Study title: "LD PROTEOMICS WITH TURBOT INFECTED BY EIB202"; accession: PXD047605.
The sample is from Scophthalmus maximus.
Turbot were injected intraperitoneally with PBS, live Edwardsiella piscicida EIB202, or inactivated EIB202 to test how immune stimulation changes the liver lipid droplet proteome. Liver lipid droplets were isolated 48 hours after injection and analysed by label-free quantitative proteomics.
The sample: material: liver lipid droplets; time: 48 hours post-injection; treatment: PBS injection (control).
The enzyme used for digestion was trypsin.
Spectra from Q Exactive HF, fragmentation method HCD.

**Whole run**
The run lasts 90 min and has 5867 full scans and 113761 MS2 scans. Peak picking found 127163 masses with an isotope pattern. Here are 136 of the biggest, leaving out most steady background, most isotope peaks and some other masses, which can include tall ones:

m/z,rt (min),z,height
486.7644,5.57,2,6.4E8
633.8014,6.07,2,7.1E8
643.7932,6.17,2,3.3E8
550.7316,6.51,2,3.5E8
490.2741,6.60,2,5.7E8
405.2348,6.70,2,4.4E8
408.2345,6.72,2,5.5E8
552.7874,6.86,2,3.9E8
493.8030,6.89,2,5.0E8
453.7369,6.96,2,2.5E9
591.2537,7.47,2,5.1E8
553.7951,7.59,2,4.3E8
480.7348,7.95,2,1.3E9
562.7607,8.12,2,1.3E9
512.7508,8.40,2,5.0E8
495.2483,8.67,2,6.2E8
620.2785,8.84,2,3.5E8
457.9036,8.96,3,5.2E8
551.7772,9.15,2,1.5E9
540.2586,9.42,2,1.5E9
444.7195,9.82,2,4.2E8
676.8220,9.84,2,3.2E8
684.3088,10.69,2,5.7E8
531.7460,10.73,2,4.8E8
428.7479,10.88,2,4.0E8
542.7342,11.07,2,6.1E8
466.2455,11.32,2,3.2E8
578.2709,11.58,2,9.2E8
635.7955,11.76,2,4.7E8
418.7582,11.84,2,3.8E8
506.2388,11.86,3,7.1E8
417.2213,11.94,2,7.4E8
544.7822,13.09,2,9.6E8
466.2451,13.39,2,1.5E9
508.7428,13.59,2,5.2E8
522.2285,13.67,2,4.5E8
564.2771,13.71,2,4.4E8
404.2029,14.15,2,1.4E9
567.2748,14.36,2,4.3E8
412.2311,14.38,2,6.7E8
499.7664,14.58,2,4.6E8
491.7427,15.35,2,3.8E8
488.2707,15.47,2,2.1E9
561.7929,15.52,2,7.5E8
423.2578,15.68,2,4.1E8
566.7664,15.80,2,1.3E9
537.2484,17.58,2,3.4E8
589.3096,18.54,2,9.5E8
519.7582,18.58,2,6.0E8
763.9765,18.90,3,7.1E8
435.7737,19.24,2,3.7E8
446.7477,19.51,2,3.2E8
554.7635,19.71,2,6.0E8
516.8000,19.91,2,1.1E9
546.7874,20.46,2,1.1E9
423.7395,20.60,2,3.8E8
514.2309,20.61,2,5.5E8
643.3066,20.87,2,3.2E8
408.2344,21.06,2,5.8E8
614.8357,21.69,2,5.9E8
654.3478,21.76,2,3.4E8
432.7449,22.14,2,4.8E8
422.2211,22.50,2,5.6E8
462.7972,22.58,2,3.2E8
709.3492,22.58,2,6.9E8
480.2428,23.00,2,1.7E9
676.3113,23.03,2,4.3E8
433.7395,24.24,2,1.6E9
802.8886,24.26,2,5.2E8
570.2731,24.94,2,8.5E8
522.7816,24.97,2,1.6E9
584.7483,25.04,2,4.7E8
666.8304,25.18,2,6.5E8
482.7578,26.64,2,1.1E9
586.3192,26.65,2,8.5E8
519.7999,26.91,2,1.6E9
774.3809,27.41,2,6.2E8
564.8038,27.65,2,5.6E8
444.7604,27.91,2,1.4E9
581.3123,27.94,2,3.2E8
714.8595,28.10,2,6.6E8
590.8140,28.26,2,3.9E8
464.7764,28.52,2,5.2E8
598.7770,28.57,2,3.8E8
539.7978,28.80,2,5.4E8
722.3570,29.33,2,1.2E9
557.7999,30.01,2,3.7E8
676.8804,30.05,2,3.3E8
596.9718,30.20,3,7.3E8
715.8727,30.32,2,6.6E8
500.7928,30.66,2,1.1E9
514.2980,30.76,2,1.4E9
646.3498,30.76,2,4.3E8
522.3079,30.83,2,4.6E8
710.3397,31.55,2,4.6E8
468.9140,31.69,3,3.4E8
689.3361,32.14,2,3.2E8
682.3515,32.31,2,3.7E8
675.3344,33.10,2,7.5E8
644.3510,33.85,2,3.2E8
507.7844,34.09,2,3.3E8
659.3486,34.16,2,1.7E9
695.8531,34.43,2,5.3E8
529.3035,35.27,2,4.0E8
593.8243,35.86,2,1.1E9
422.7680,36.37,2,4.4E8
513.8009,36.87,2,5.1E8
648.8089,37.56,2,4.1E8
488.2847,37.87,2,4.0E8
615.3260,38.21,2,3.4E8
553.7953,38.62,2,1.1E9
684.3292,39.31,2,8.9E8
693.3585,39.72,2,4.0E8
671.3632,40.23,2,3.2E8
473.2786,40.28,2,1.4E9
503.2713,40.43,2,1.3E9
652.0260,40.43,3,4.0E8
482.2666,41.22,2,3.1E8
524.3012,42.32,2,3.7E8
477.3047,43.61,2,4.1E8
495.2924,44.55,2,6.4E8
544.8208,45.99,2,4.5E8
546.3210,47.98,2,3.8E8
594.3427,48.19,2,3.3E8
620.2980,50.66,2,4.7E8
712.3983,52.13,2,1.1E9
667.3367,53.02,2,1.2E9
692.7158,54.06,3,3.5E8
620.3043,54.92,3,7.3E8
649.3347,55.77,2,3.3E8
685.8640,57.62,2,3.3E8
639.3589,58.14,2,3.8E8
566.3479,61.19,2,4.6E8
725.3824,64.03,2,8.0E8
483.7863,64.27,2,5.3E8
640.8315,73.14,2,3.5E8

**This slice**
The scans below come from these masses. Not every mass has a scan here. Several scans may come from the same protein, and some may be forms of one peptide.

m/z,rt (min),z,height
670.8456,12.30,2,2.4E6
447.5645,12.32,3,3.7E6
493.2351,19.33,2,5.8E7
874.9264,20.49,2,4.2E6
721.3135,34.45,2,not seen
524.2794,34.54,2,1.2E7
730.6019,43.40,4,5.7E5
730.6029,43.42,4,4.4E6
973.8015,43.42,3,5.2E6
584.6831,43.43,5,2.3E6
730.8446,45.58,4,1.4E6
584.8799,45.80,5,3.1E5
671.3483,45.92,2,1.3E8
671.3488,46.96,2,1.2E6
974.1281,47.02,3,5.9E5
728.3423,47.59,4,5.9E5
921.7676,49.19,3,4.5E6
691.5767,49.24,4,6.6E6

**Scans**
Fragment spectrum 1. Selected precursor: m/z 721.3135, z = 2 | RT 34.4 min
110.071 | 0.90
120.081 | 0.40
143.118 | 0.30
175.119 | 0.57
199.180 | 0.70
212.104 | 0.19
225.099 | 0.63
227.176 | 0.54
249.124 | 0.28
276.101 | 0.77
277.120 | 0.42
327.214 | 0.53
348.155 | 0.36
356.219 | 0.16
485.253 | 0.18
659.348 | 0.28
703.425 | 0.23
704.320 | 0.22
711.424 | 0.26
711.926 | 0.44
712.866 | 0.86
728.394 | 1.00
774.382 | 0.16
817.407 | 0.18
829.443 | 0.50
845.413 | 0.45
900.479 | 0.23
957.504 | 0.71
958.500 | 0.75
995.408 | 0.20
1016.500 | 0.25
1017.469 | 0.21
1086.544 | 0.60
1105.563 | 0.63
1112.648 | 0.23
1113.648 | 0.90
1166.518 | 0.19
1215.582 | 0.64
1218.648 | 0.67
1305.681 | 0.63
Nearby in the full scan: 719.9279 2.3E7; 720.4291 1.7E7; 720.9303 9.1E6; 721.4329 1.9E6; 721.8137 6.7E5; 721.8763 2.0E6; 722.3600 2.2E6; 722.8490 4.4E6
First choice: FEAVYGNHFTPC[Carbamidomethyl]
Estimated confidence: favoured, 65%
Alternative assignments: other (outside chance, 35%)
Source protein: Trifunctional enzyme subunit alpha, mitochondrial (hadhab, A0A8D3CAX4), if the peptide is right
Peak identities:
110.071 | 0.90 = imm(H)
120.081 | 0.40 = imm(F)
143.118 | 0.30 = ?
175.119 | 0.57 = ?
199.180 | 0.70 = ?
212.104 | 0.19 = ?
225.099 | 0.63 = ?
227.176 | 0.54 = ?
249.124 | 0.28 = a2
276.101 | 0.77 = y2
277.120 | 0.42 = b2
327.214 | 0.53 = ?
348.155 | 0.36 = b3
356.219 | 0.16 = ?
485.253 | 0.18 = ?
659.348 | 0.28 = ?
703.425 | 0.23 = ?
704.320 | 0.22 = ?
711.424 | 0.26 = ?
711.926 | 0.44 = ?
712.866 | 0.86 = ?
728.394 | 1.00 = ?
774.382 | 0.16 = ?
817.407 | 0.18 = ?
829.443 | 0.50 = ?
845.413 | 0.45 = ?
900.479 | 0.23 = ?
957.504 | 0.71 = ?
958.500 | 0.75 = ?
995.408 | 0.20 = y8
1016.500 | 0.25 = ?
1017.469 | 0.21 = ?
1086.544 | 0.60 = ?
1105.563 | 0.63 = ?
1112.648 | 0.23 = ?
1113.648 | 0.90 = ?
1166.518 | 0.19 = b10
1215.582 | 0.64 = ?
1218.648 | 0.67 = ?
1305.681 | 0.63 = ?

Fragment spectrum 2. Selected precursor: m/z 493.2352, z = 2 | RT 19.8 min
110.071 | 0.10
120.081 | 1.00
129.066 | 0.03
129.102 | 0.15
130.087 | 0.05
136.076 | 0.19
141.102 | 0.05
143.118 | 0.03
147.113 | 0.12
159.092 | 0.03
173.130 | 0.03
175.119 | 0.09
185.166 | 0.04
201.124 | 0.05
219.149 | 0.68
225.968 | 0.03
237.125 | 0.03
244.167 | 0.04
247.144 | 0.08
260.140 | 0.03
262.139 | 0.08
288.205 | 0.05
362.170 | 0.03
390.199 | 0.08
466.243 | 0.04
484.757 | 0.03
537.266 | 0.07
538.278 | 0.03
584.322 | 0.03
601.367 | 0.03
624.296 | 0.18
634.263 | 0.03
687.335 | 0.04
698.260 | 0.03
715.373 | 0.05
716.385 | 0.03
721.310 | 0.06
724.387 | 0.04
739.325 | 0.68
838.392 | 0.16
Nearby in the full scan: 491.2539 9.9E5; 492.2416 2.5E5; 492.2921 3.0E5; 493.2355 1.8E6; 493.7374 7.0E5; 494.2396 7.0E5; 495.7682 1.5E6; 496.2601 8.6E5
First choice: FVDSFGADK
Estimated confidence: secure, 99%
Source protein: Trifunctional enzyme subunit alpha, mitochondrial (hadhab, A0A8D3CAX4)
Peak identities:
110.071 | 0.10 = ?
120.081 | 1.00 = imm(F)
129.066 | 0.03 = internal GA
129.102 | 0.15 = y1-H2O
130.087 | 0.05 = y1-NH3
136.076 | 0.19 = ?
141.102 | 0.05 = ?
143.118 | 0.03 = ?
147.113 | 0.12 = y1
159.092 | 0.03 = ?
173.130 | 0.03 = ?
175.119 | 0.09 = ?
185.166 | 0.04 = ?
201.124 | 0.05 = ?
219.149 | 0.68 = a2
225.968 | 0.03 = ?
237.125 | 0.03 = ?
244.167 | 0.04 = ?
247.144 | 0.08 = b2
260.140 | 0.03 = ?
262.139 | 0.08 = y2
288.205 | 0.05 = ?
362.170 | 0.03 = b3
390.199 | 0.08 = y4
466.243 | 0.04 = ?
484.757 | 0.03 = ?
537.266 | 0.07 = y5
538.278 | 0.03 = ?
584.322 | 0.03 = ?
601.367 | 0.03 = ?
624.296 | 0.18 = y6
634.263 | 0.03 = ?
687.335 | 0.04 = ?
698.260 | 0.03 = ?
715.373 | 0.05 = ?
716.385 | 0.03 = ?
721.310 | 0.06 = y7-H2O
724.387 | 0.04 = ?
739.325 | 0.68 = y7
838.392 | 0.16 = y8

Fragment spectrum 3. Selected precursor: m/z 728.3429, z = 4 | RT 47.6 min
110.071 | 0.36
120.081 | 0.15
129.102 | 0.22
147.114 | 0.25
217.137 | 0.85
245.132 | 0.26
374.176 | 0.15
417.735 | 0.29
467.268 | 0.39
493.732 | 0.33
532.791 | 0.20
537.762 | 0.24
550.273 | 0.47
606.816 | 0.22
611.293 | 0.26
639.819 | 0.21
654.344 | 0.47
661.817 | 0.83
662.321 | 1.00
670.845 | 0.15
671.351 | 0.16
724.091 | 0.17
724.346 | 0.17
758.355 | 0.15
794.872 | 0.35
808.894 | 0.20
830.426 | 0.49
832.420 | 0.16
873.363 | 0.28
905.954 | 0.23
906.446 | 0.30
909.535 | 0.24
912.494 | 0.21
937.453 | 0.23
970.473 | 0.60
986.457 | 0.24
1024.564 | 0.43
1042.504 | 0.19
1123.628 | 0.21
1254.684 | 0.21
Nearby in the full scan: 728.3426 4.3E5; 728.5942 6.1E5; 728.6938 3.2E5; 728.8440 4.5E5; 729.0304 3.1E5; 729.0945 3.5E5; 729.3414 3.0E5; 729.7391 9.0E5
First choice: RFEAVYGNHFTPC[Trioxidation]QLLLDHANDSSK
Estimated confidence: uncertain, 40%
Alternative assignments: other (uncertain, 60%)
Source protein: Trifunctional enzyme subunit alpha, mitochondrial (hadhab, A0A8D3CAX4), if the peptide is right
Peak identities:
110.071 | 0.36 = imm(H)
120.081 | 0.15 = imm(F)
129.102 | 0.22 = y1-H2O
147.114 | 0.25 = y1
217.137 | 0.85 = ?
245.132 | 0.26 = ?
374.176 | 0.15 = ?
417.735 | 0.29 = ?
467.268 | 0.39 = ?
493.732 | 0.33 = y9++
532.791 | 0.20 = ?
537.762 | 0.24 = b9++
550.273 | 0.47 = y10++
606.816 | 0.22 = y11++
611.293 | 0.26 = b10++
639.819 | 0.21 = ?
654.344 | 0.47 = ?
661.817 | 0.83 = b11++
662.321 | 1.00 = y12-NH3++
670.845 | 0.15 = y12++
671.351 | 0.16 = y12++ isotope
724.091 | 0.17 = parent-NH3++++
724.346 | 0.17 = parent-NH3++++ isotope
758.355 | 0.15 = y7
794.872 | 0.35 = y14++
808.894 | 0.20 = ?
830.426 | 0.49 = ?
832.420 | 0.16 = ?
873.363 | 0.28 = y8
905.954 | 0.23 = ?
906.446 | 0.30 = ?
909.535 | 0.24 = ?
912.494 | 0.21 = ?
937.453 | 0.23 = b8
970.473 | 0.60 = ?
986.457 | 0.24 = y9
1024.564 | 0.43 = ?
1042.504 | 0.19 = ?
1123.628 | 0.21 = ?
1254.684 | 0.21 = ?

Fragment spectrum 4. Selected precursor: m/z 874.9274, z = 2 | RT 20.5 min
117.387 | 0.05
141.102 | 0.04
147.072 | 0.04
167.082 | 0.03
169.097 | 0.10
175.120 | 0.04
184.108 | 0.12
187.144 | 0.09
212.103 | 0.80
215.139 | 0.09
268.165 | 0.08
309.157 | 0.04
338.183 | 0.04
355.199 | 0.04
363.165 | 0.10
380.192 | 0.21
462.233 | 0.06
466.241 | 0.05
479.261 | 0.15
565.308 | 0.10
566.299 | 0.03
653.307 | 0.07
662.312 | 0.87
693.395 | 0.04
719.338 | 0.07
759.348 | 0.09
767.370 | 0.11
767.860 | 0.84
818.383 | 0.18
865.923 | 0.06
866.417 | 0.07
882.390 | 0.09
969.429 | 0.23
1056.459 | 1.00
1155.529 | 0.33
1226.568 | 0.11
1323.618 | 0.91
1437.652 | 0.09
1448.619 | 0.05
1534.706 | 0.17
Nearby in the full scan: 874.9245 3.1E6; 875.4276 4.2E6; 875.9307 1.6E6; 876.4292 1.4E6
First choice: ITPNPAVSSDSDVQYR
Estimated confidence: secure, 99%
Source protein: Trifunctional enzyme subunit alpha, mitochondrial (hadhab, A0A8D3CAX4)
Peak identities:
117.387 | 0.05 = ?
141.102 | 0.04 = internal PA-CO
147.072 | 0.04 = ?
167.082 | 0.03 = ?
169.097 | 0.10 = internal PA
175.120 | 0.04 = y1
184.108 | 0.12 = internal PN-CO
187.144 | 0.09 = a2
212.103 | 0.80 = internal PN
215.139 | 0.09 = b2
268.165 | 0.08 = internal PAV
309.157 | 0.04 = internal PNP
338.183 | 0.04 = y2
355.199 | 0.04 = internal PAVS
363.165 | 0.10 = ?
380.192 | 0.21 = internal PNPA
462.233 | 0.06 = ?
466.241 | 0.05 = y3
479.261 | 0.15 = internal PNPAV
565.308 | 0.10 = y4
566.299 | 0.03 = ?
653.307 | 0.07 = y12-H2O++
662.312 | 0.87 = y12++
693.395 | 0.04 = b7
719.338 | 0.07 = y13++
759.348 | 0.09 = y14-NH3++
767.370 | 0.11 = y6
767.860 | 0.84 = y14++
818.383 | 0.18 = y15++
865.923 | 0.06 = parent-H2O++
866.417 | 0.07 = parent-NH3++
882.390 | 0.09 = y7
969.429 | 0.23 = y8
1056.459 | 1.00 = y9
1155.529 | 0.33 = y10
1226.568 | 0.11 = y11
1323.618 | 0.91 = y12
1437.652 | 0.09 = y13
1448.619 | 0.05 = ?
1534.706 | 0.17 = y14

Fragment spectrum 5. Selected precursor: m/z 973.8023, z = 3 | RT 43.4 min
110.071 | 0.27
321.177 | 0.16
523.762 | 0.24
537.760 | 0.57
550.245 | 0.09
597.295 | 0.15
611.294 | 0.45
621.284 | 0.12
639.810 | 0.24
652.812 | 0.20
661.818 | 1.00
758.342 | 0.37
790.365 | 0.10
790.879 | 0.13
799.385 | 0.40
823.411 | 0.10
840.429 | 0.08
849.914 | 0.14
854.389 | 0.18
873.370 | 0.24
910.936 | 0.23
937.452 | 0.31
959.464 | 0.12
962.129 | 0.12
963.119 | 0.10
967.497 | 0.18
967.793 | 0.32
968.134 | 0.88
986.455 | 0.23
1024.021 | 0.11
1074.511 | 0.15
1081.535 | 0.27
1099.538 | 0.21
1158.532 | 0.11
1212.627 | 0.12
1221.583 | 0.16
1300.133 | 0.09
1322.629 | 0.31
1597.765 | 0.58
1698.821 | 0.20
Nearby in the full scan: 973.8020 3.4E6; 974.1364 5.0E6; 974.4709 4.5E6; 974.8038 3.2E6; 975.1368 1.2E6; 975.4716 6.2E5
First choice: RFEAVYGNHFTPC[Carbamidomethyl]QLLLDHANDSSK
Estimated confidence: secure, 99%
Source protein: Trifunctional enzyme subunit alpha, mitochondrial (hadhab, A0A8D3CAX4)
Peak identities:
110.071 | 0.27 = imm(H)
321.177 | 0.16 = y3
523.762 | 0.24 = ?
537.760 | 0.57 = b9++
550.245 | 0.09 = y5
597.295 | 0.15 = ?
611.294 | 0.45 = b10++
621.284 | 0.12 = y6
639.810 | 0.24 = ?
652.812 | 0.20 = b11-H2O++
661.818 | 1.00 = b11++
758.342 | 0.37 = y7
790.365 | 0.10 = b13++
790.879 | 0.13 = y14-NH3++
799.385 | 0.40 = y14++
823.411 | 0.10 = b7
840.429 | 0.08 = ?
849.914 | 0.14 = y15++
854.389 | 0.18 = b14++
873.370 | 0.24 = y8
910.936 | 0.23 = b15++
937.452 | 0.31 = b8
959.464 | 0.12 = ?
962.129 | 0.12 = ?
963.119 | 0.10 = ?
967.497 | 0.18 = ?
967.793 | 0.32 = parent-H2O+++
968.134 | 0.88 = parent-NH3+++
986.455 | 0.23 = y9
1024.021 | 0.11 = b17++
1074.511 | 0.15 = b9
1081.535 | 0.27 = b18++
1099.538 | 0.21 = y10
1158.532 | 0.11 = ?
1212.627 | 0.12 = y11
1221.583 | 0.16 = b10
1300.133 | 0.09 = ?
1322.629 | 0.31 = b11
1597.765 | 0.58 = y14
1698.821 | 0.20 = y15

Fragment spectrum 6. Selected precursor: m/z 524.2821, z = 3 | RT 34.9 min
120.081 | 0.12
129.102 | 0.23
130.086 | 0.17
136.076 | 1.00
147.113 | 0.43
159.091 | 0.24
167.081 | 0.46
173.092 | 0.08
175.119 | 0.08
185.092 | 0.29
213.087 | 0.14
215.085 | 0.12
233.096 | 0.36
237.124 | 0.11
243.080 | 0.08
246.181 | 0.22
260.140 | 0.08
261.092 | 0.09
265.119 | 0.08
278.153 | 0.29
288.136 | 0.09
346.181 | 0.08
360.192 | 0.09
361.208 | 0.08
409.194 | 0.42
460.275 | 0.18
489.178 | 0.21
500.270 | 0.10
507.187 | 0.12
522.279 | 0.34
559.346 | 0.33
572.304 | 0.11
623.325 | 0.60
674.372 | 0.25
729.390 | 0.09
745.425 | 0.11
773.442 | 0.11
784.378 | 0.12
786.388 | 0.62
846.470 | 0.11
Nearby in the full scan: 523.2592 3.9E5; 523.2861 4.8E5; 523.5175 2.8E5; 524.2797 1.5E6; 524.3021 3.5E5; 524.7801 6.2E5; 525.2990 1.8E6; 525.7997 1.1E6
First choice: TKEVNPDIGDILEK
Estimated confidence: probable, 90%
Source protein: Trifunctional enzyme subunit alpha, mitochondrial (hadhab, A0A8D3CAX4)
Peak identities:
120.081 | 0.12 = ?
129.102 | 0.23 = y1-H2O
130.086 | 0.17 = y1-NH3
136.076 | 1.00 = ?
147.113 | 0.43 = y1
159.091 | 0.24 = ?
167.081 | 0.46 = ?
173.092 | 0.08 = ?
175.119 | 0.08 = ?
185.092 | 0.29 = ?
213.087 | 0.14 = ?
215.085 | 0.12 = ?
233.096 | 0.36 = ?
237.124 | 0.11 = ?
243.080 | 0.08 = ?
246.181 | 0.22 = ?
260.140 | 0.08 = ?
261.092 | 0.09 = ?
265.119 | 0.08 = ?
278.153 | 0.29 = ?
288.136 | 0.09 = ?
346.181 | 0.08 = ?
360.192 | 0.09 = ?
361.208 | 0.08 = ?
409.194 | 0.42 = ?
460.275 | 0.18 = ?
489.178 | 0.21 = ?
500.270 | 0.10 = y9++
507.187 | 0.12 = ?
522.279 | 0.34 = ?
559.346 | 0.33 = ?
572.304 | 0.11 = b5
623.325 | 0.60 = ?
674.372 | 0.25 = y6
729.390 | 0.09 = ?
745.425 | 0.11 = ?
773.442 | 0.11 = ?
784.378 | 0.12 = b7
786.388 | 0.62 = ?
846.470 | 0.11 = ?
Likely also present: EATWVVDVK, charge 2, m/z 523.78; its peaks: y2 246.18, y3 361.21, y4 460.28, y5 559.35, y6 745.43, y7 846.47

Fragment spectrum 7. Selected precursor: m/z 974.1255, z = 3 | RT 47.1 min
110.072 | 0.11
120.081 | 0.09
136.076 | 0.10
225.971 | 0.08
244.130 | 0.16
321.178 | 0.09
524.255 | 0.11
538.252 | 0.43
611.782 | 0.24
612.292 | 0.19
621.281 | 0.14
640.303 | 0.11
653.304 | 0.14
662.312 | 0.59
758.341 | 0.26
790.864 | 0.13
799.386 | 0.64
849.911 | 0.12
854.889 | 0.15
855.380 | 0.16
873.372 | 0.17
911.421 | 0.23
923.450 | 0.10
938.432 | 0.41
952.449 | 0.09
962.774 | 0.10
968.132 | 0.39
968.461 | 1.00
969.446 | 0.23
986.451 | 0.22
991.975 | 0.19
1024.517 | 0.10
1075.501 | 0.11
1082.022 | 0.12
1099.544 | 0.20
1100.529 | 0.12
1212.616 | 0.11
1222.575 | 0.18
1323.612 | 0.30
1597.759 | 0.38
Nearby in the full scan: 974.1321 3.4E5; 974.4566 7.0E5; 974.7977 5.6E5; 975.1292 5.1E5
Compared with scan 5, the neutral mass is about 0.97 Da heavier. The peaks in common include scan 5's y7, y8, y9, y10, y11, y14, y14++ and y15++. Shifted by that mass, divided by the ion's charge: scan 5's b8 to 938.43, b9 to 1075.50, b9++ to 538.25, b10 to 1222.58, b10++ to 611.78.
First choice: RFEAVYGN[Deamidated]HFTPC[Carbamidomethyl]QLLLDHANDSSK
Estimated confidence: probable, 90%
Source protein: Trifunctional enzyme subunit alpha, mitochondrial (hadhab, A0A8D3CAX4)
Peak identities:
110.072 | 0.11 = imm(H)
120.081 | 0.09 = imm(F)
136.076 | 0.10 = imm(Y)
225.971 | 0.08 = ?
244.130 | 0.16 = ?
321.178 | 0.09 = y3
524.255 | 0.11 = ?
538.252 | 0.43 = b9++
611.782 | 0.24 = b10++
612.292 | 0.19 = ?
621.281 | 0.14 = y6
640.303 | 0.11 = ?
653.304 | 0.14 = b11-H2O++
662.312 | 0.59 = b11++
758.341 | 0.26 = y7
790.864 | 0.13 = b13++
799.386 | 0.64 = y14++
849.911 | 0.12 = y15++
854.889 | 0.15 = b14++
855.380 | 0.16 = ?
873.372 | 0.17 = y8
911.421 | 0.23 = b15++
923.450 | 0.10 = y16++
938.432 | 0.41 = b8
952.449 | 0.09 = ?
962.774 | 0.10 = ?
968.132 | 0.39 = parent-H2O+++
968.461 | 1.00 = parent-NH3+++
969.446 | 0.23 = y9-NH3
986.451 | 0.22 = y9
991.975 | 0.19 = y17++
1024.517 | 0.10 = b17++
1075.501 | 0.11 = b9
1082.022 | 0.12 = b18++
1099.544 | 0.20 = y10
1100.529 | 0.12 = ?
1212.616 | 0.11 = y11
1222.575 | 0.18 = b10
1323.612 | 0.30 = b11
1597.759 | 0.38 = y14

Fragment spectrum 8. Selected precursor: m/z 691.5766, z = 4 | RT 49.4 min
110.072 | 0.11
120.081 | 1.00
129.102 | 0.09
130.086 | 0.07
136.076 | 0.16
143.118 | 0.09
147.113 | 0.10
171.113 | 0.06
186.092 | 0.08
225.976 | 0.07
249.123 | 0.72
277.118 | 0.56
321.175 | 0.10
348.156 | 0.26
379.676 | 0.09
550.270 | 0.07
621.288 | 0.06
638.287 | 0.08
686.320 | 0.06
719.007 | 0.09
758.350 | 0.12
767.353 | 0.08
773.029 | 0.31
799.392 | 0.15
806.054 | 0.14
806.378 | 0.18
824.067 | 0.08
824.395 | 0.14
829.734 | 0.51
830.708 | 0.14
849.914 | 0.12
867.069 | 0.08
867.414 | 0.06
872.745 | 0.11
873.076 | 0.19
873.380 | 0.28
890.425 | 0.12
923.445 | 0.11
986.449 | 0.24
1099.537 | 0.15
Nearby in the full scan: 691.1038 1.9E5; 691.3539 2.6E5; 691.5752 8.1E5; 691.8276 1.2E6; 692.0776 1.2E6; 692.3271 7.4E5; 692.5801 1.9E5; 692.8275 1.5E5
Against scan 5, this peptide measures about 156.11 Da lighter. Shared peaks include that scan's y3, y6, y7, y8, y9, y10, y14++ and y15++.
First choice: FEAVYGNHFTPC[Carbamidomethyl]QLLLDHANDSSK
Estimated confidence: secure, 99%
Source protein: Trifunctional enzyme subunit alpha, mitochondrial (hadhab, A0A8D3CAX4)
Peak identities:
110.072 | 0.11 = imm(H)
120.081 | 1.00 = imm(F)
129.102 | 0.09 = y1-H2O
130.086 | 0.07 = y1-NH3
136.076 | 0.16 = imm(Y)
143.118 | 0.09 = internal AV-CO
147.113 | 0.10 = y1
171.113 | 0.06 = internal AV
186.092 | 0.08 = ?
225.976 | 0.07 = ?
249.123 | 0.72 = a2
277.118 | 0.56 = b2
321.175 | 0.10 = y3
348.156 | 0.26 = b3
379.676 | 0.09 = y7++
550.270 | 0.07 = y10++
621.288 | 0.06 = y6
638.287 | 0.08 = ?
686.320 | 0.06 = ?
719.007 | 0.09 = ?
758.350 | 0.12 = y7
767.353 | 0.08 = ?
773.029 | 0.31 = y20+++
799.392 | 0.15 = y14++
806.054 | 0.14 = y21+++
806.378 | 0.18 = ?
824.067 | 0.08 = ?
824.395 | 0.14 = ?
829.734 | 0.51 = y22+++
830.708 | 0.14 = ?
849.914 | 0.12 = y15++
867.069 | 0.08 = ?
867.414 | 0.06 = ?
872.745 | 0.11 = y23+++
873.076 | 0.19 = b23+++
873.380 | 0.28 = y8
890.425 | 0.12 = ?
923.445 | 0.11 = y16++
986.449 | 0.24 = y9
1099.537 | 0.15 = y10

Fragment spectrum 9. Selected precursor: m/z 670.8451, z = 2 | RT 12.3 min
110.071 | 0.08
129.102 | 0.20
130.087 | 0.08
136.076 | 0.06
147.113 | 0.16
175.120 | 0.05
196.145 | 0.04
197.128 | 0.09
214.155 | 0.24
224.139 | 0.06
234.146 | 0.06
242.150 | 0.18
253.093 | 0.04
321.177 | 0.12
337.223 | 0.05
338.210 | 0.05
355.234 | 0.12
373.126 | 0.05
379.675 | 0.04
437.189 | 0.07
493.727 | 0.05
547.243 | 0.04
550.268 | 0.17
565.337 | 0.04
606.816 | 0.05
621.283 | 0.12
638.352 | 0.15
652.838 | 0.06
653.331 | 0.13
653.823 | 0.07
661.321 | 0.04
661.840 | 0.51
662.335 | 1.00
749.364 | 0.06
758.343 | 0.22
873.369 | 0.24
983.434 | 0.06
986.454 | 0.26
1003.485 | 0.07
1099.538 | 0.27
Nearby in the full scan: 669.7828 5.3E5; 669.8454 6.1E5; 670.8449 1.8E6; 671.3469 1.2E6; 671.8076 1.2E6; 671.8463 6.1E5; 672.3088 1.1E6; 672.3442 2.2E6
Compared with scan 8, this peptide measures about 1422.60 Da lighter. Recurring here: that scan's y3, y6, y7, y7++, y8, y9, y10 and y10++.
First choice: QLLLDHANDSSK
Estimated confidence: secure, 99%
Source protein: Trifunctional enzyme subunit alpha, mitochondrial (hadhab, A0A8D3CAX4)
Peak identities:
110.071 | 0.08 = imm(H)
129.102 | 0.20 = y1-H2O
130.087 | 0.08 = y1-NH3
136.076 | 0.06 = ?
147.113 | 0.16 = y1
175.120 | 0.05 = ?
196.145 | 0.04 = ?
197.128 | 0.09 = ?
214.155 | 0.24 = a2
224.139 | 0.06 = b2-H2O
234.146 | 0.06 = y2
242.150 | 0.18 = b2
253.093 | 0.04 = internal DH
321.177 | 0.12 = y3
337.223 | 0.05 = b3-H2O
338.210 | 0.05 = b3-NH3
355.234 | 0.12 = b3
373.126 | 0.05 = ?
379.675 | 0.04 = y7++
437.189 | 0.07 = y8++
493.727 | 0.05 = y9++
547.243 | 0.04 = ?
550.268 | 0.17 = y10++
565.337 | 0.04 = b5-H2O
606.816 | 0.05 = y11++
621.283 | 0.12 = y6
638.352 | 0.15 = ?
652.838 | 0.06 = ?
653.331 | 0.13 = ?
653.823 | 0.07 = ?
661.321 | 0.04 = ?
661.840 | 0.51 = parent-H2O++
662.335 | 1.00 = parent-NH3++
749.364 | 0.06 = ?
758.343 | 0.22 = y7
873.369 | 0.24 = y8
983.434 | 0.06 = ?
986.454 | 0.26 = y9
1003.485 | 0.07 = b9-NH3
1099.538 | 0.27 = y10

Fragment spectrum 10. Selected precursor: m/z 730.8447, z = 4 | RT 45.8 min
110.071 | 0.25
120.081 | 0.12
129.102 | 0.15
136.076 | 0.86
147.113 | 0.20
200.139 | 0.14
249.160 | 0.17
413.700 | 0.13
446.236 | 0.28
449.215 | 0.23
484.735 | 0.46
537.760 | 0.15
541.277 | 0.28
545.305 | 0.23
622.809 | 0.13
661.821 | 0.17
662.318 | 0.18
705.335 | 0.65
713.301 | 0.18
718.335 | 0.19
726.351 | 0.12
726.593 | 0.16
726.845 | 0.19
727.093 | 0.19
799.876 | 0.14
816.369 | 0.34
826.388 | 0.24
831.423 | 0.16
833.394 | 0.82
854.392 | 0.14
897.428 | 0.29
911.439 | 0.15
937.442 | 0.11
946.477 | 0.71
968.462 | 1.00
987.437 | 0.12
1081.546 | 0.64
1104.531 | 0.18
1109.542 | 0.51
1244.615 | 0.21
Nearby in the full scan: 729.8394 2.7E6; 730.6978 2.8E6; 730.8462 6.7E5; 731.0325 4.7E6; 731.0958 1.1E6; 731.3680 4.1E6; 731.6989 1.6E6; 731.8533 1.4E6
Against scan 5, the neutral mass is about 0.96 Da heavier. The peaks in common include scan 5's b8, b9++, b11++, b14++ and b18++. Moved by the same mass, divided by the ion's charge: scan 5's y9 to 987.44, y14++ to 799.88.
First choice: RFEAVYGNHFTPC[Carbamidomethyl]QLLLDHAN[Deamidated]DSSK
Estimated confidence: favoured, 70%
Alternative assignments: other (outside chance, 30%)
Source protein: Trifunctional enzyme subunit alpha, mitochondrial (hadhab, A0A8D3CAX4), if the peptide is right
Peak identities:
110.071 | 0.25 = imm(H)
120.081 | 0.12 = imm(F)
129.102 | 0.15 = y1-H2O
136.076 | 0.86 = imm(Y)
147.113 | 0.20 = y1
200.139 | 0.14 = ?
249.160 | 0.17 = ?
413.700 | 0.13 = ?
446.236 | 0.28 = ?
449.215 | 0.23 = ?
484.735 | 0.46 = ?
537.760 | 0.15 = b9++
541.277 | 0.28 = ?
545.305 | 0.23 = ?
622.809 | 0.13 = ?
661.821 | 0.17 = b11++
662.318 | 0.18 = b11++ isotope
705.335 | 0.65 = ?
713.301 | 0.18 = ?
718.335 | 0.19 = ?
726.351 | 0.12 = parent-H2O++++
726.593 | 0.16 = parent-NH3++++
726.845 | 0.19 = parent-NH3++++ isotope
727.093 | 0.19 = parent-NH3++++ 2nd isotope
799.876 | 0.14 = y14++
816.369 | 0.34 = ?
826.388 | 0.24 = ?
831.423 | 0.16 = ?
833.394 | 0.82 = ?
854.392 | 0.14 = b14++
897.428 | 0.29 = ?
911.439 | 0.15 = ?
937.442 | 0.11 = b8
946.477 | 0.71 = ?
968.462 | 1.00 = ?
987.437 | 0.12 = y9
1081.546 | 0.64 = b18++
1104.531 | 0.18 = ?
1109.542 | 0.51 = ?
1244.615 | 0.21 = ?

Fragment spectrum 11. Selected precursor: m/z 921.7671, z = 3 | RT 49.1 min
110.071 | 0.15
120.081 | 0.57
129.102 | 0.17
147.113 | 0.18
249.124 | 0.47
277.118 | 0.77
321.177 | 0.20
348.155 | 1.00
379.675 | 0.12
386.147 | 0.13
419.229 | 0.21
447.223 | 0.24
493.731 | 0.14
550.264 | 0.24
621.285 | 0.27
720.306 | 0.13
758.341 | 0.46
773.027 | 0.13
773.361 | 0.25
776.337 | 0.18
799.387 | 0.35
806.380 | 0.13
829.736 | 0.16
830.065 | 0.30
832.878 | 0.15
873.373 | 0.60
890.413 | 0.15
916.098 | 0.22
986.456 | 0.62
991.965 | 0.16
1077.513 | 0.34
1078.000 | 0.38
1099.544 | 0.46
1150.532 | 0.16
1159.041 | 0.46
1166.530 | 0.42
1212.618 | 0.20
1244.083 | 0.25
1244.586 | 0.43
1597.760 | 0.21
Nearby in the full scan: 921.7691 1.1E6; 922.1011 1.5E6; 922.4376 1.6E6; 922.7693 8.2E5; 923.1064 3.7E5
Same neutral mass as scan 8, in a different charge state and at about the same time. Recurring here: scan 8's y3, y6, y7, y7++, y8, y9, y10 and y14++.
First choice: FEAVYGNHFTPC[Carbamidomethyl]QLLLDHANDSSK
Estimated confidence: secure, 99%
Source protein: Trifunctional enzyme subunit alpha, mitochondrial (hadhab, A0A8D3CAX4)
Peak identities:
110.071 | 0.15 = imm(H)
120.081 | 0.57 = imm(F)
129.102 | 0.17 = y1-H2O
147.113 | 0.18 = y1
249.124 | 0.47 = a2
277.118 | 0.77 = b2
321.177 | 0.20 = y3
348.155 | 1.00 = b3
379.675 | 0.12 = y7++
386.147 | 0.13 = internal PC[Carbamidomethyl]Q
419.229 | 0.21 = a4
447.223 | 0.24 = b4
493.731 | 0.14 = y9++
550.264 | 0.24 = ?
621.285 | 0.27 = y6
720.306 | 0.13 = ?
758.341 | 0.46 = y7
773.027 | 0.13 = ?
773.361 | 0.25 = ?
776.337 | 0.18 = b13++
799.387 | 0.35 = y14++
806.380 | 0.13 = ?
829.736 | 0.16 = ?
830.065 | 0.30 = ?
832.878 | 0.15 = b14++
873.373 | 0.60 = y8
890.413 | 0.15 = ?
916.098 | 0.22 = parent-NH3+++
986.456 | 0.62 = y9
991.965 | 0.16 = y17++
1077.513 | 0.34 = y19++
1078.000 | 0.38 = ?
1099.544 | 0.46 = y10
1150.532 | 0.16 = y20-NH3++
1159.041 | 0.46 = y20++
1166.530 | 0.42 = b10
1212.618 | 0.20 = y11
1244.083 | 0.25 = y22++
1244.586 | 0.43 = y22++ isotope
1597.760 | 0.21 = y14

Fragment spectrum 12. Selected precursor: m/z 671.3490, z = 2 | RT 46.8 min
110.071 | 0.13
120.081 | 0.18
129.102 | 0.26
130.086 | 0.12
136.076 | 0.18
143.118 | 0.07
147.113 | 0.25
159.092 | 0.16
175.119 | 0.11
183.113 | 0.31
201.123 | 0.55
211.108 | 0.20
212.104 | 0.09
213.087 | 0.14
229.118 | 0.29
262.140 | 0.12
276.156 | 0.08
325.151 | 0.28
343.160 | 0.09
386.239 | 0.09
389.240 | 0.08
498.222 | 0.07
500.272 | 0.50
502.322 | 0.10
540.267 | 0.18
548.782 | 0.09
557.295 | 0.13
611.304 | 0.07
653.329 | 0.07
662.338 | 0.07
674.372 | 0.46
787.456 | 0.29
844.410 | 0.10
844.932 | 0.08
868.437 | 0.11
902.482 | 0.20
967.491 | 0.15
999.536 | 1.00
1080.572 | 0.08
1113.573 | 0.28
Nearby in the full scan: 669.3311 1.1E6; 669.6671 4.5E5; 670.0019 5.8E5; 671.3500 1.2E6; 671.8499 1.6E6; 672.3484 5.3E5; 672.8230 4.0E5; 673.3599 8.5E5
Against scan 6, this peptide measures about 229.14 Da lighter. Shared peaks include scan 6's y1, y6 and y9++. Moved by the same mass: scan 6's b5 to 343.16 (b3 here).
First choice: EVNPDIGDILEK
Estimated confidence: secure, 99%
Source protein: Trifunctional enzyme subunit alpha, mitochondrial (hadhab, A0A8D3CAX4)
Peak identities:
110.071 | 0.13 = ?
120.081 | 0.18 = ?
129.102 | 0.26 = y1-H2O
130.086 | 0.12 = y1-NH3
136.076 | 0.18 = ?
143.118 | 0.07 = ?
147.113 | 0.25 = y1
159.092 | 0.16 = ?
175.119 | 0.11 = ?
183.113 | 0.31 = ?
201.123 | 0.55 = a2
211.108 | 0.20 = b2-H2O
212.104 | 0.09 = internal NP
213.087 | 0.14 = internal PD
229.118 | 0.29 = b2
262.140 | 0.12 = ?
276.156 | 0.08 = y2
325.151 | 0.28 = b3-H2O
343.160 | 0.09 = b3
386.239 | 0.09 = ?
389.240 | 0.08 = y3
498.222 | 0.07 = internal PDIGD
500.272 | 0.50 = y9++
502.322 | 0.10 = y4
540.267 | 0.18 = ?
548.782 | 0.09 = y10-NH3++
557.295 | 0.13 = y10++
611.304 | 0.07 = internal PDIGDI
653.329 | 0.07 = ?
662.338 | 0.07 = parent-H2O++
674.372 | 0.46 = y6
787.456 | 0.29 = y7
844.410 | 0.10 = ?
844.932 | 0.08 = ?
868.437 | 0.11 = ?
902.482 | 0.20 = y8
967.491 | 0.15 = ?
999.536 | 1.00 = y9
1080.572 | 0.08 = ?
1113.573 | 0.28 = y10

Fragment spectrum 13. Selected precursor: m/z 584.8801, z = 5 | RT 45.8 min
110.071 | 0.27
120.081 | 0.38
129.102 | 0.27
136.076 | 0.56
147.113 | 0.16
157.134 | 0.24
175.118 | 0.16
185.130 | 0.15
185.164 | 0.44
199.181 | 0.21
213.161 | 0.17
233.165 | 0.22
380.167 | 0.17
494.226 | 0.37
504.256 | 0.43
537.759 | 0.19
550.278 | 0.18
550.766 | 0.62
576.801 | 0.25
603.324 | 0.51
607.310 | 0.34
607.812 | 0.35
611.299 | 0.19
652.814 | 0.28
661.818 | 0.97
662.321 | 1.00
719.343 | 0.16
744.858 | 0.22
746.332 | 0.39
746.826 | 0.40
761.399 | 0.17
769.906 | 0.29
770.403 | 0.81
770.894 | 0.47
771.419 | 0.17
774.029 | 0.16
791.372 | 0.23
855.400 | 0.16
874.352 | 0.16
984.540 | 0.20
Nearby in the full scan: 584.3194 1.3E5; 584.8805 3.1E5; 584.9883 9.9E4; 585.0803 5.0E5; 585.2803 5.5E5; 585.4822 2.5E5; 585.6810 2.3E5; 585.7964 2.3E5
Compared with scan 5, this peptide measures about 0.98 Da heavier. Shared peaks include that scan's b9++, b10++ and b11++. Shifted by that mass: that scan's y8 to 874.35.
First choice: RFEAVYGNHFTPC[Carbamidomethyl]QLLLDHAN[Deamidated]DSSK
Estimated confidence: favoured, 80%
Alternative assignments: other (outside chance, 20%)
Source protein: Trifunctional enzyme subunit alpha, mitochondrial (hadhab, A0A8D3CAX4), if the peptide is right
Peak identities:
110.071 | 0.27 = imm(H)
120.081 | 0.38 = imm(F)
129.102 | 0.27 = y1-H2O
136.076 | 0.56 = imm(Y)
147.113 | 0.16 = y1
157.134 | 0.24 = ?
175.118 | 0.16 = ?
185.130 | 0.15 = ?
185.164 | 0.44 = ?
199.181 | 0.21 = ?
213.161 | 0.17 = ?
233.165 | 0.22 = ?
380.167 | 0.17 = y7++
494.226 | 0.37 = y9++
504.256 | 0.43 = b4
537.759 | 0.19 = b9++
550.278 | 0.18 = ?
550.766 | 0.62 = y10++
576.801 | 0.25 = ?
603.324 | 0.51 = b5
607.310 | 0.34 = y11++
607.812 | 0.35 = y11++ isotope
611.299 | 0.19 = b10++
652.814 | 0.28 = b11-H2O++
661.818 | 0.97 = b11++
662.321 | 1.00 = y12-H2O++
719.343 | 0.16 = ?
744.858 | 0.22 = ?
746.332 | 0.39 = ?
746.826 | 0.40 = ?
761.399 | 0.17 = ?
769.906 | 0.29 = ?
770.403 | 0.81 = ?
770.894 | 0.47 = ?
771.419 | 0.17 = ?
774.029 | 0.16 = ?
791.372 | 0.23 = y14-NH3++
855.400 | 0.16 = ?
874.352 | 0.16 = y8
984.540 | 0.20 = ?

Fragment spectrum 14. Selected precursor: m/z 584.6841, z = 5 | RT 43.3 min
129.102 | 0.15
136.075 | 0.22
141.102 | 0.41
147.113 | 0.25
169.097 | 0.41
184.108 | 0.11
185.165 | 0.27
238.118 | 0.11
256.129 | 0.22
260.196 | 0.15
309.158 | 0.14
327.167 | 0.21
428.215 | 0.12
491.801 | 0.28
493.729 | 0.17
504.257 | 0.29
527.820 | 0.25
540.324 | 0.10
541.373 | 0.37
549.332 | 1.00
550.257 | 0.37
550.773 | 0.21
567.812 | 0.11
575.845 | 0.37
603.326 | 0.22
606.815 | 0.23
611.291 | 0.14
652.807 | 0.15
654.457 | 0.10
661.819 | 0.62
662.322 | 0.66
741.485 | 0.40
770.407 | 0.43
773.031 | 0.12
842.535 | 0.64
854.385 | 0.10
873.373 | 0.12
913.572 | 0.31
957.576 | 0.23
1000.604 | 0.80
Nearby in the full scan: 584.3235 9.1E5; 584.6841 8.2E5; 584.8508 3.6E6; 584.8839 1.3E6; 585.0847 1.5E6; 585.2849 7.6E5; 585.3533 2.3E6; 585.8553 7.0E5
Same neutral mass as scan 5, in a different charge state and at about the same time. Shared peaks include that scan's b10++, b11++, b14++ and y8.
First choice: RFEAVYGNHFTPC[Carbamidomethyl]QLLLDHANDSSK
Estimated confidence: probable, 90%
Source protein: Trifunctional enzyme subunit alpha, mitochondrial (hadhab, A0A8D3CAX4)
Peak identities:
129.102 | 0.15 = y1-H2O
136.075 | 0.22 = imm(Y)
141.102 | 0.41 = ?
147.113 | 0.25 = y1
169.097 | 0.41 = ?
184.108 | 0.11 = ?
185.165 | 0.27 = ?
238.118 | 0.11 = ?
256.129 | 0.22 = ?
260.196 | 0.15 = ?
309.158 | 0.14 = ?
327.167 | 0.21 = ?
428.215 | 0.12 = ?
491.801 | 0.28 = ?
493.729 | 0.17 = y9++
504.257 | 0.29 = b4
527.820 | 0.25 = ?
540.324 | 0.10 = ?
541.373 | 0.37 = ?
549.332 | 1.00 = ?
550.257 | 0.37 = ?
550.773 | 0.21 = ?
567.812 | 0.11 = ?
575.845 | 0.37 = ?
603.326 | 0.22 = b5
606.815 | 0.23 = y11++
611.291 | 0.14 = b10++
652.807 | 0.15 = b11-H2O++
654.457 | 0.10 = ?
661.819 | 0.62 = b11++
662.322 | 0.66 = y12-NH3++
741.485 | 0.40 = ?
770.407 | 0.43 = ?
773.031 | 0.12 = y20+++
842.535 | 0.64 = ?
854.385 | 0.10 = b14++
873.373 | 0.12 = y8
913.572 | 0.31 = ?
957.576 | 0.23 = ?
1000.604 | 0.80 = ?
Likely also present: APSATSIPAILK, charge 2, m/z 584.85; its peaks: b2 169.10, b3 256.13, y2 260.20, b4 327.17, b5 428.22, y5 541.37, y6 654.46, y7 741.49, y8 842.54, y9 913.57, y10 1000.60

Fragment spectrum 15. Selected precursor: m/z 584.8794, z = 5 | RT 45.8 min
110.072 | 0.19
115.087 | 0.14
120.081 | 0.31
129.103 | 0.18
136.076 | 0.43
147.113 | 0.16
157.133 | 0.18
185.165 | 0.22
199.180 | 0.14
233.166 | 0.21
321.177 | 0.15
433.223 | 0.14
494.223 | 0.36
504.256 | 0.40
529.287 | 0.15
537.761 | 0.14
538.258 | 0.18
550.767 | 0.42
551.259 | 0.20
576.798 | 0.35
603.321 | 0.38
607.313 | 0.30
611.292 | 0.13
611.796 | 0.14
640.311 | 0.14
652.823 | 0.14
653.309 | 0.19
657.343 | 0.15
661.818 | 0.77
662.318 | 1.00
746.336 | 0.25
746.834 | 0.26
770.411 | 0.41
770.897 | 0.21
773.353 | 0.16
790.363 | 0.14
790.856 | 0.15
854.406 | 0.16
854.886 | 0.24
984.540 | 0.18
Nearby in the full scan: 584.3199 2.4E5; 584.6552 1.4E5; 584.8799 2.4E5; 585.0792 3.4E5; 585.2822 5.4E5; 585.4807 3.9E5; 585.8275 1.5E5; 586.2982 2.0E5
Compared with scan 5, this peptide measures about 0.98 Da heavier. Shared peaks include that scan's b9++, b10++, b11++, b13++ and y3.
First choice: RFEAVYGNHFTPC[Carbamidomethyl]QLLLDHAN[Deamidated]DSSK
Estimated confidence: probable, 85%
Alternative assignments: other (outside chance, 15%)
Source protein: Trifunctional enzyme subunit alpha, mitochondrial (hadhab, A0A8D3CAX4)
Peak identities:
110.072 | 0.19 = imm(H)
115.087 | 0.14 = ?
120.081 | 0.31 = imm(F)
129.103 | 0.18 = y1-H2O
136.076 | 0.43 = imm(Y)
147.113 | 0.16 = y1
157.133 | 0.18 = ?
185.165 | 0.22 = ?
199.180 | 0.14 = ?
233.166 | 0.21 = ?
321.177 | 0.15 = y3
433.223 | 0.14 = b3
494.223 | 0.36 = y9++
504.256 | 0.40 = b4
529.287 | 0.15 = ?
537.761 | 0.14 = b9++
538.258 | 0.18 = b9++ isotope
550.767 | 0.42 = y10++
551.259 | 0.20 = ?
576.798 | 0.35 = ?
603.321 | 0.38 = b5
607.313 | 0.30 = y11++
611.292 | 0.13 = b10++
611.796 | 0.14 = b10++ isotope
640.311 | 0.14 = ?
652.823 | 0.14 = b11-H2O++
653.309 | 0.19 = b11-NH3++
657.343 | 0.15 = ?
661.818 | 0.77 = b11++
662.318 | 1.00 = b11++ isotope
746.336 | 0.25 = ?
746.834 | 0.26 = ?
770.411 | 0.41 = ?
770.897 | 0.21 = ?
773.353 | 0.16 = y20+++
790.363 | 0.14 = b13++
790.856 | 0.15 = ?
854.406 | 0.16 = ?
854.886 | 0.24 = ?
984.540 | 0.18 = ?

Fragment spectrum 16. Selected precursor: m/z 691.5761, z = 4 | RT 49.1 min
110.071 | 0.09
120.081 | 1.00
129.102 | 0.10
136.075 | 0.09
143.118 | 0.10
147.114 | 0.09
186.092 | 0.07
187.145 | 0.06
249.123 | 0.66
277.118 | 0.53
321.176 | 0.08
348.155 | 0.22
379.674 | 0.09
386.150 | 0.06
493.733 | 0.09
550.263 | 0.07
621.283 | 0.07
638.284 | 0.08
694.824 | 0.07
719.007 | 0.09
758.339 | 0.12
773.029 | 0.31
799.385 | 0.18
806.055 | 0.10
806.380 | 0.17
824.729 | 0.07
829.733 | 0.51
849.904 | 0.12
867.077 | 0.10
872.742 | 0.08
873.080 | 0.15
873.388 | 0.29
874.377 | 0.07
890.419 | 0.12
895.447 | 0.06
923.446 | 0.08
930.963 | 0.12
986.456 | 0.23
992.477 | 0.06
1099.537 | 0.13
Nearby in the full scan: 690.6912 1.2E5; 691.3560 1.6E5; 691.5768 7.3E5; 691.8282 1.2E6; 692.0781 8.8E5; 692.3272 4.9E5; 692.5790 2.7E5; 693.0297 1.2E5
Same precursor as scan 8 and at about the same time. Shared peaks include scan 8's y10++, y14++, y15++, y16++, y20+++, y21+++, y22+++ and y23+++.
First choice: FEAVYGNHFTPC[Carbamidomethyl]QLLLDHANDSSK
Estimated confidence: secure, 99%
Source protein: Trifunctional enzyme subunit alpha, mitochondrial (hadhab, A0A8D3CAX4)
Peak identities:
110.071 | 0.09 = imm(H)
120.081 | 1.00 = imm(F)
129.102 | 0.10 = y1-H2O
136.075 | 0.09 = imm(Y)
143.118 | 0.10 = ?
147.114 | 0.09 = y1
186.092 | 0.07 = ?
187.145 | 0.06 = ?
249.123 | 0.66 = a2
277.118 | 0.53 = b2
321.176 | 0.08 = y3
348.155 | 0.22 = b3
379.674 | 0.09 = y7++
386.150 | 0.06 = internal PC[Carbamidomethyl]Q
493.733 | 0.09 = y9++
550.263 | 0.07 = y10++
621.283 | 0.07 = y6
638.284 | 0.08 = ?
694.824 | 0.07 = ?
719.007 | 0.09 = ?
758.339 | 0.12 = y7
773.029 | 0.31 = y20+++
799.385 | 0.18 = y14++
806.055 | 0.10 = y21+++
806.380 | 0.17 = ?
824.729 | 0.07 = ?
829.733 | 0.51 = y22+++
849.904 | 0.12 = y15++
867.077 | 0.10 = ?
872.742 | 0.08 = y23+++
873.080 | 0.15 = b23+++
873.388 | 0.29 = ?
874.377 | 0.07 = ?
890.419 | 0.12 = ?
895.447 | 0.06 = ?
923.446 | 0.08 = y16++
930.963 | 0.12 = ?
986.456 | 0.23 = y9
992.477 | 0.06 = ?
1099.537 | 0.13 = y10

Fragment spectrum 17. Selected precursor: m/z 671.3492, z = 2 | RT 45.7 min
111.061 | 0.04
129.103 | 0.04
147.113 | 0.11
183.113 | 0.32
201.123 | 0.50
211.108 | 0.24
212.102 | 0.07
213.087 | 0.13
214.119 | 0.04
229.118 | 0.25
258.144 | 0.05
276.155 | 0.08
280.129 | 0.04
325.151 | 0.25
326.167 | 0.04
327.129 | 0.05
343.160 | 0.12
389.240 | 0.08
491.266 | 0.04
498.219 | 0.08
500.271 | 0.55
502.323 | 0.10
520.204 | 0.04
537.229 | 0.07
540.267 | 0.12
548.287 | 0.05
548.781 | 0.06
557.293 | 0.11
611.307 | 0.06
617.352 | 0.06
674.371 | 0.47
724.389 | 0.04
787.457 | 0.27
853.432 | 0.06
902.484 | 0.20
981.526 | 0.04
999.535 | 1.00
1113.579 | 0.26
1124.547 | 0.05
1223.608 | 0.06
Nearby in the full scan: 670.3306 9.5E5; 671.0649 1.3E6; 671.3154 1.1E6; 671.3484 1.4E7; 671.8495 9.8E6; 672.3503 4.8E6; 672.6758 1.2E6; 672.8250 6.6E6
The same precursor as scan 12. Shared peaks include that scan's y4, y6, y7, y8, y9, y9++, y10 and y10++.
First choice: EVNPDIGDILEK
Estimated confidence: secure, 99%
Source protein: Trifunctional enzyme subunit alpha, mitochondrial (hadhab, A0A8D3CAX4)
Peak identities:
111.061 | 0.04 = ?
129.103 | 0.04 = y1-H2O
147.113 | 0.11 = y1
183.113 | 0.32 = ?
201.123 | 0.50 = a2
211.108 | 0.24 = b2-H2O
212.102 | 0.07 = internal NP
213.087 | 0.13 = internal PD
214.119 | 0.04 = internal VN
229.118 | 0.25 = b2
258.144 | 0.05 = y2-H2O
276.155 | 0.08 = y2
280.129 | 0.04 = ?
325.151 | 0.25 = b3-H2O
326.167 | 0.04 = ?
327.129 | 0.05 = internal NPD
343.160 | 0.12 = b3
389.240 | 0.08 = y3
491.266 | 0.04 = y9-H2O++
498.219 | 0.08 = internal PDIGD
500.271 | 0.55 = y9++
502.323 | 0.10 = y4
520.204 | 0.04 = ?
537.229 | 0.07 = b5-H2O
540.267 | 0.12 = ?
548.287 | 0.05 = y10-H2O++
548.781 | 0.06 = y10-NH3++
557.293 | 0.11 = y10++
611.307 | 0.06 = internal PDIGDI
617.352 | 0.06 = y5
674.371 | 0.47 = y6
724.389 | 0.04 = ?
787.457 | 0.27 = y7
853.432 | 0.06 = ?
902.484 | 0.20 = y8
981.526 | 0.04 = y9-H2O
999.535 | 1.00 = y9
1113.579 | 0.26 = y10
1124.547 | 0.05 = ?
1223.608 | 0.06 = ?

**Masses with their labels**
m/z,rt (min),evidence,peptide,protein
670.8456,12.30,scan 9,QLLLDHANDSSK,hadhab
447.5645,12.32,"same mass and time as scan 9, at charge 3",QLLLDHANDSSK,hadhab
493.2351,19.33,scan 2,FVDSFGADK,hadhab
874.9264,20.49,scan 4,ITPNPAVSSDSDVQYR,hadhab
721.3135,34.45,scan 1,FEAVYGNHFTPC[Carbamidomethyl] (uncertain),"hadhab, if the peptide is right"
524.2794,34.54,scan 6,TKEVNPDIGDILEK,hadhab
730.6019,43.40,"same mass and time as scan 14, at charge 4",RFEAVYGNHFTPC[Carbamidomethyl]QLLLDHANDSSK,hadhab
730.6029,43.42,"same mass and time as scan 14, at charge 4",RFEAVYGNHFTPC[Carbamidomethyl]QLLLDHANDSSK,hadhab
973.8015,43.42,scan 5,RFEAVYGNHFTPC[Carbamidomethyl]QLLLDHANDSSK,hadhab
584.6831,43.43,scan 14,RFEAVYGNHFTPC[Carbamidomethyl]QLLLDHANDSSK,hadhab
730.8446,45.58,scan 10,RFEAVYGNHFTPC[Carbamidomethyl]QLLLDHAN[Deamidated]DSSK (uncertain),"hadhab, if the peptide is right"
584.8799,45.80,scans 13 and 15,RFEAVYGNHFTPC[Carbamidomethyl]QLLLDHAN[Deamidated]DSSK,hadhab
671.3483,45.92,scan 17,EVNPDIGDILEK,hadhab
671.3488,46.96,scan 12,EVNPDIGDILEK,hadhab
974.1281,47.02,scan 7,RFEAVYGN[Deamidated]HFTPC[Carbamidomethyl]QLLLDHANDSSK,hadhab
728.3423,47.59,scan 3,RFEAVYGNHFTPC[Trioxidation]QLLLDHANDSSK (only a guess),"hadhab, if the peptide is right"
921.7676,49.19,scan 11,FEAVYGNHFTPC[Carbamidomethyl]QLLLDHANDSSK,hadhab
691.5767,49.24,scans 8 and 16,FEAVYGNHFTPC[Carbamidomethyl]QLLLDHANDSSK,hadhab

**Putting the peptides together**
- Scans 2, 4, 5, 6, 7, 8, 9, 11, 12, 14, 15, 16 and 17: 7 peptides of Trifunctional enzyme subunit alpha, mitochondrial (hadhab, A0A8D3CAX4). These scans cover residues 653-666, 669-684, 728-736 and 743-767 of its 771 residues. Scans 1, 3, 10 and 13 may belong here too.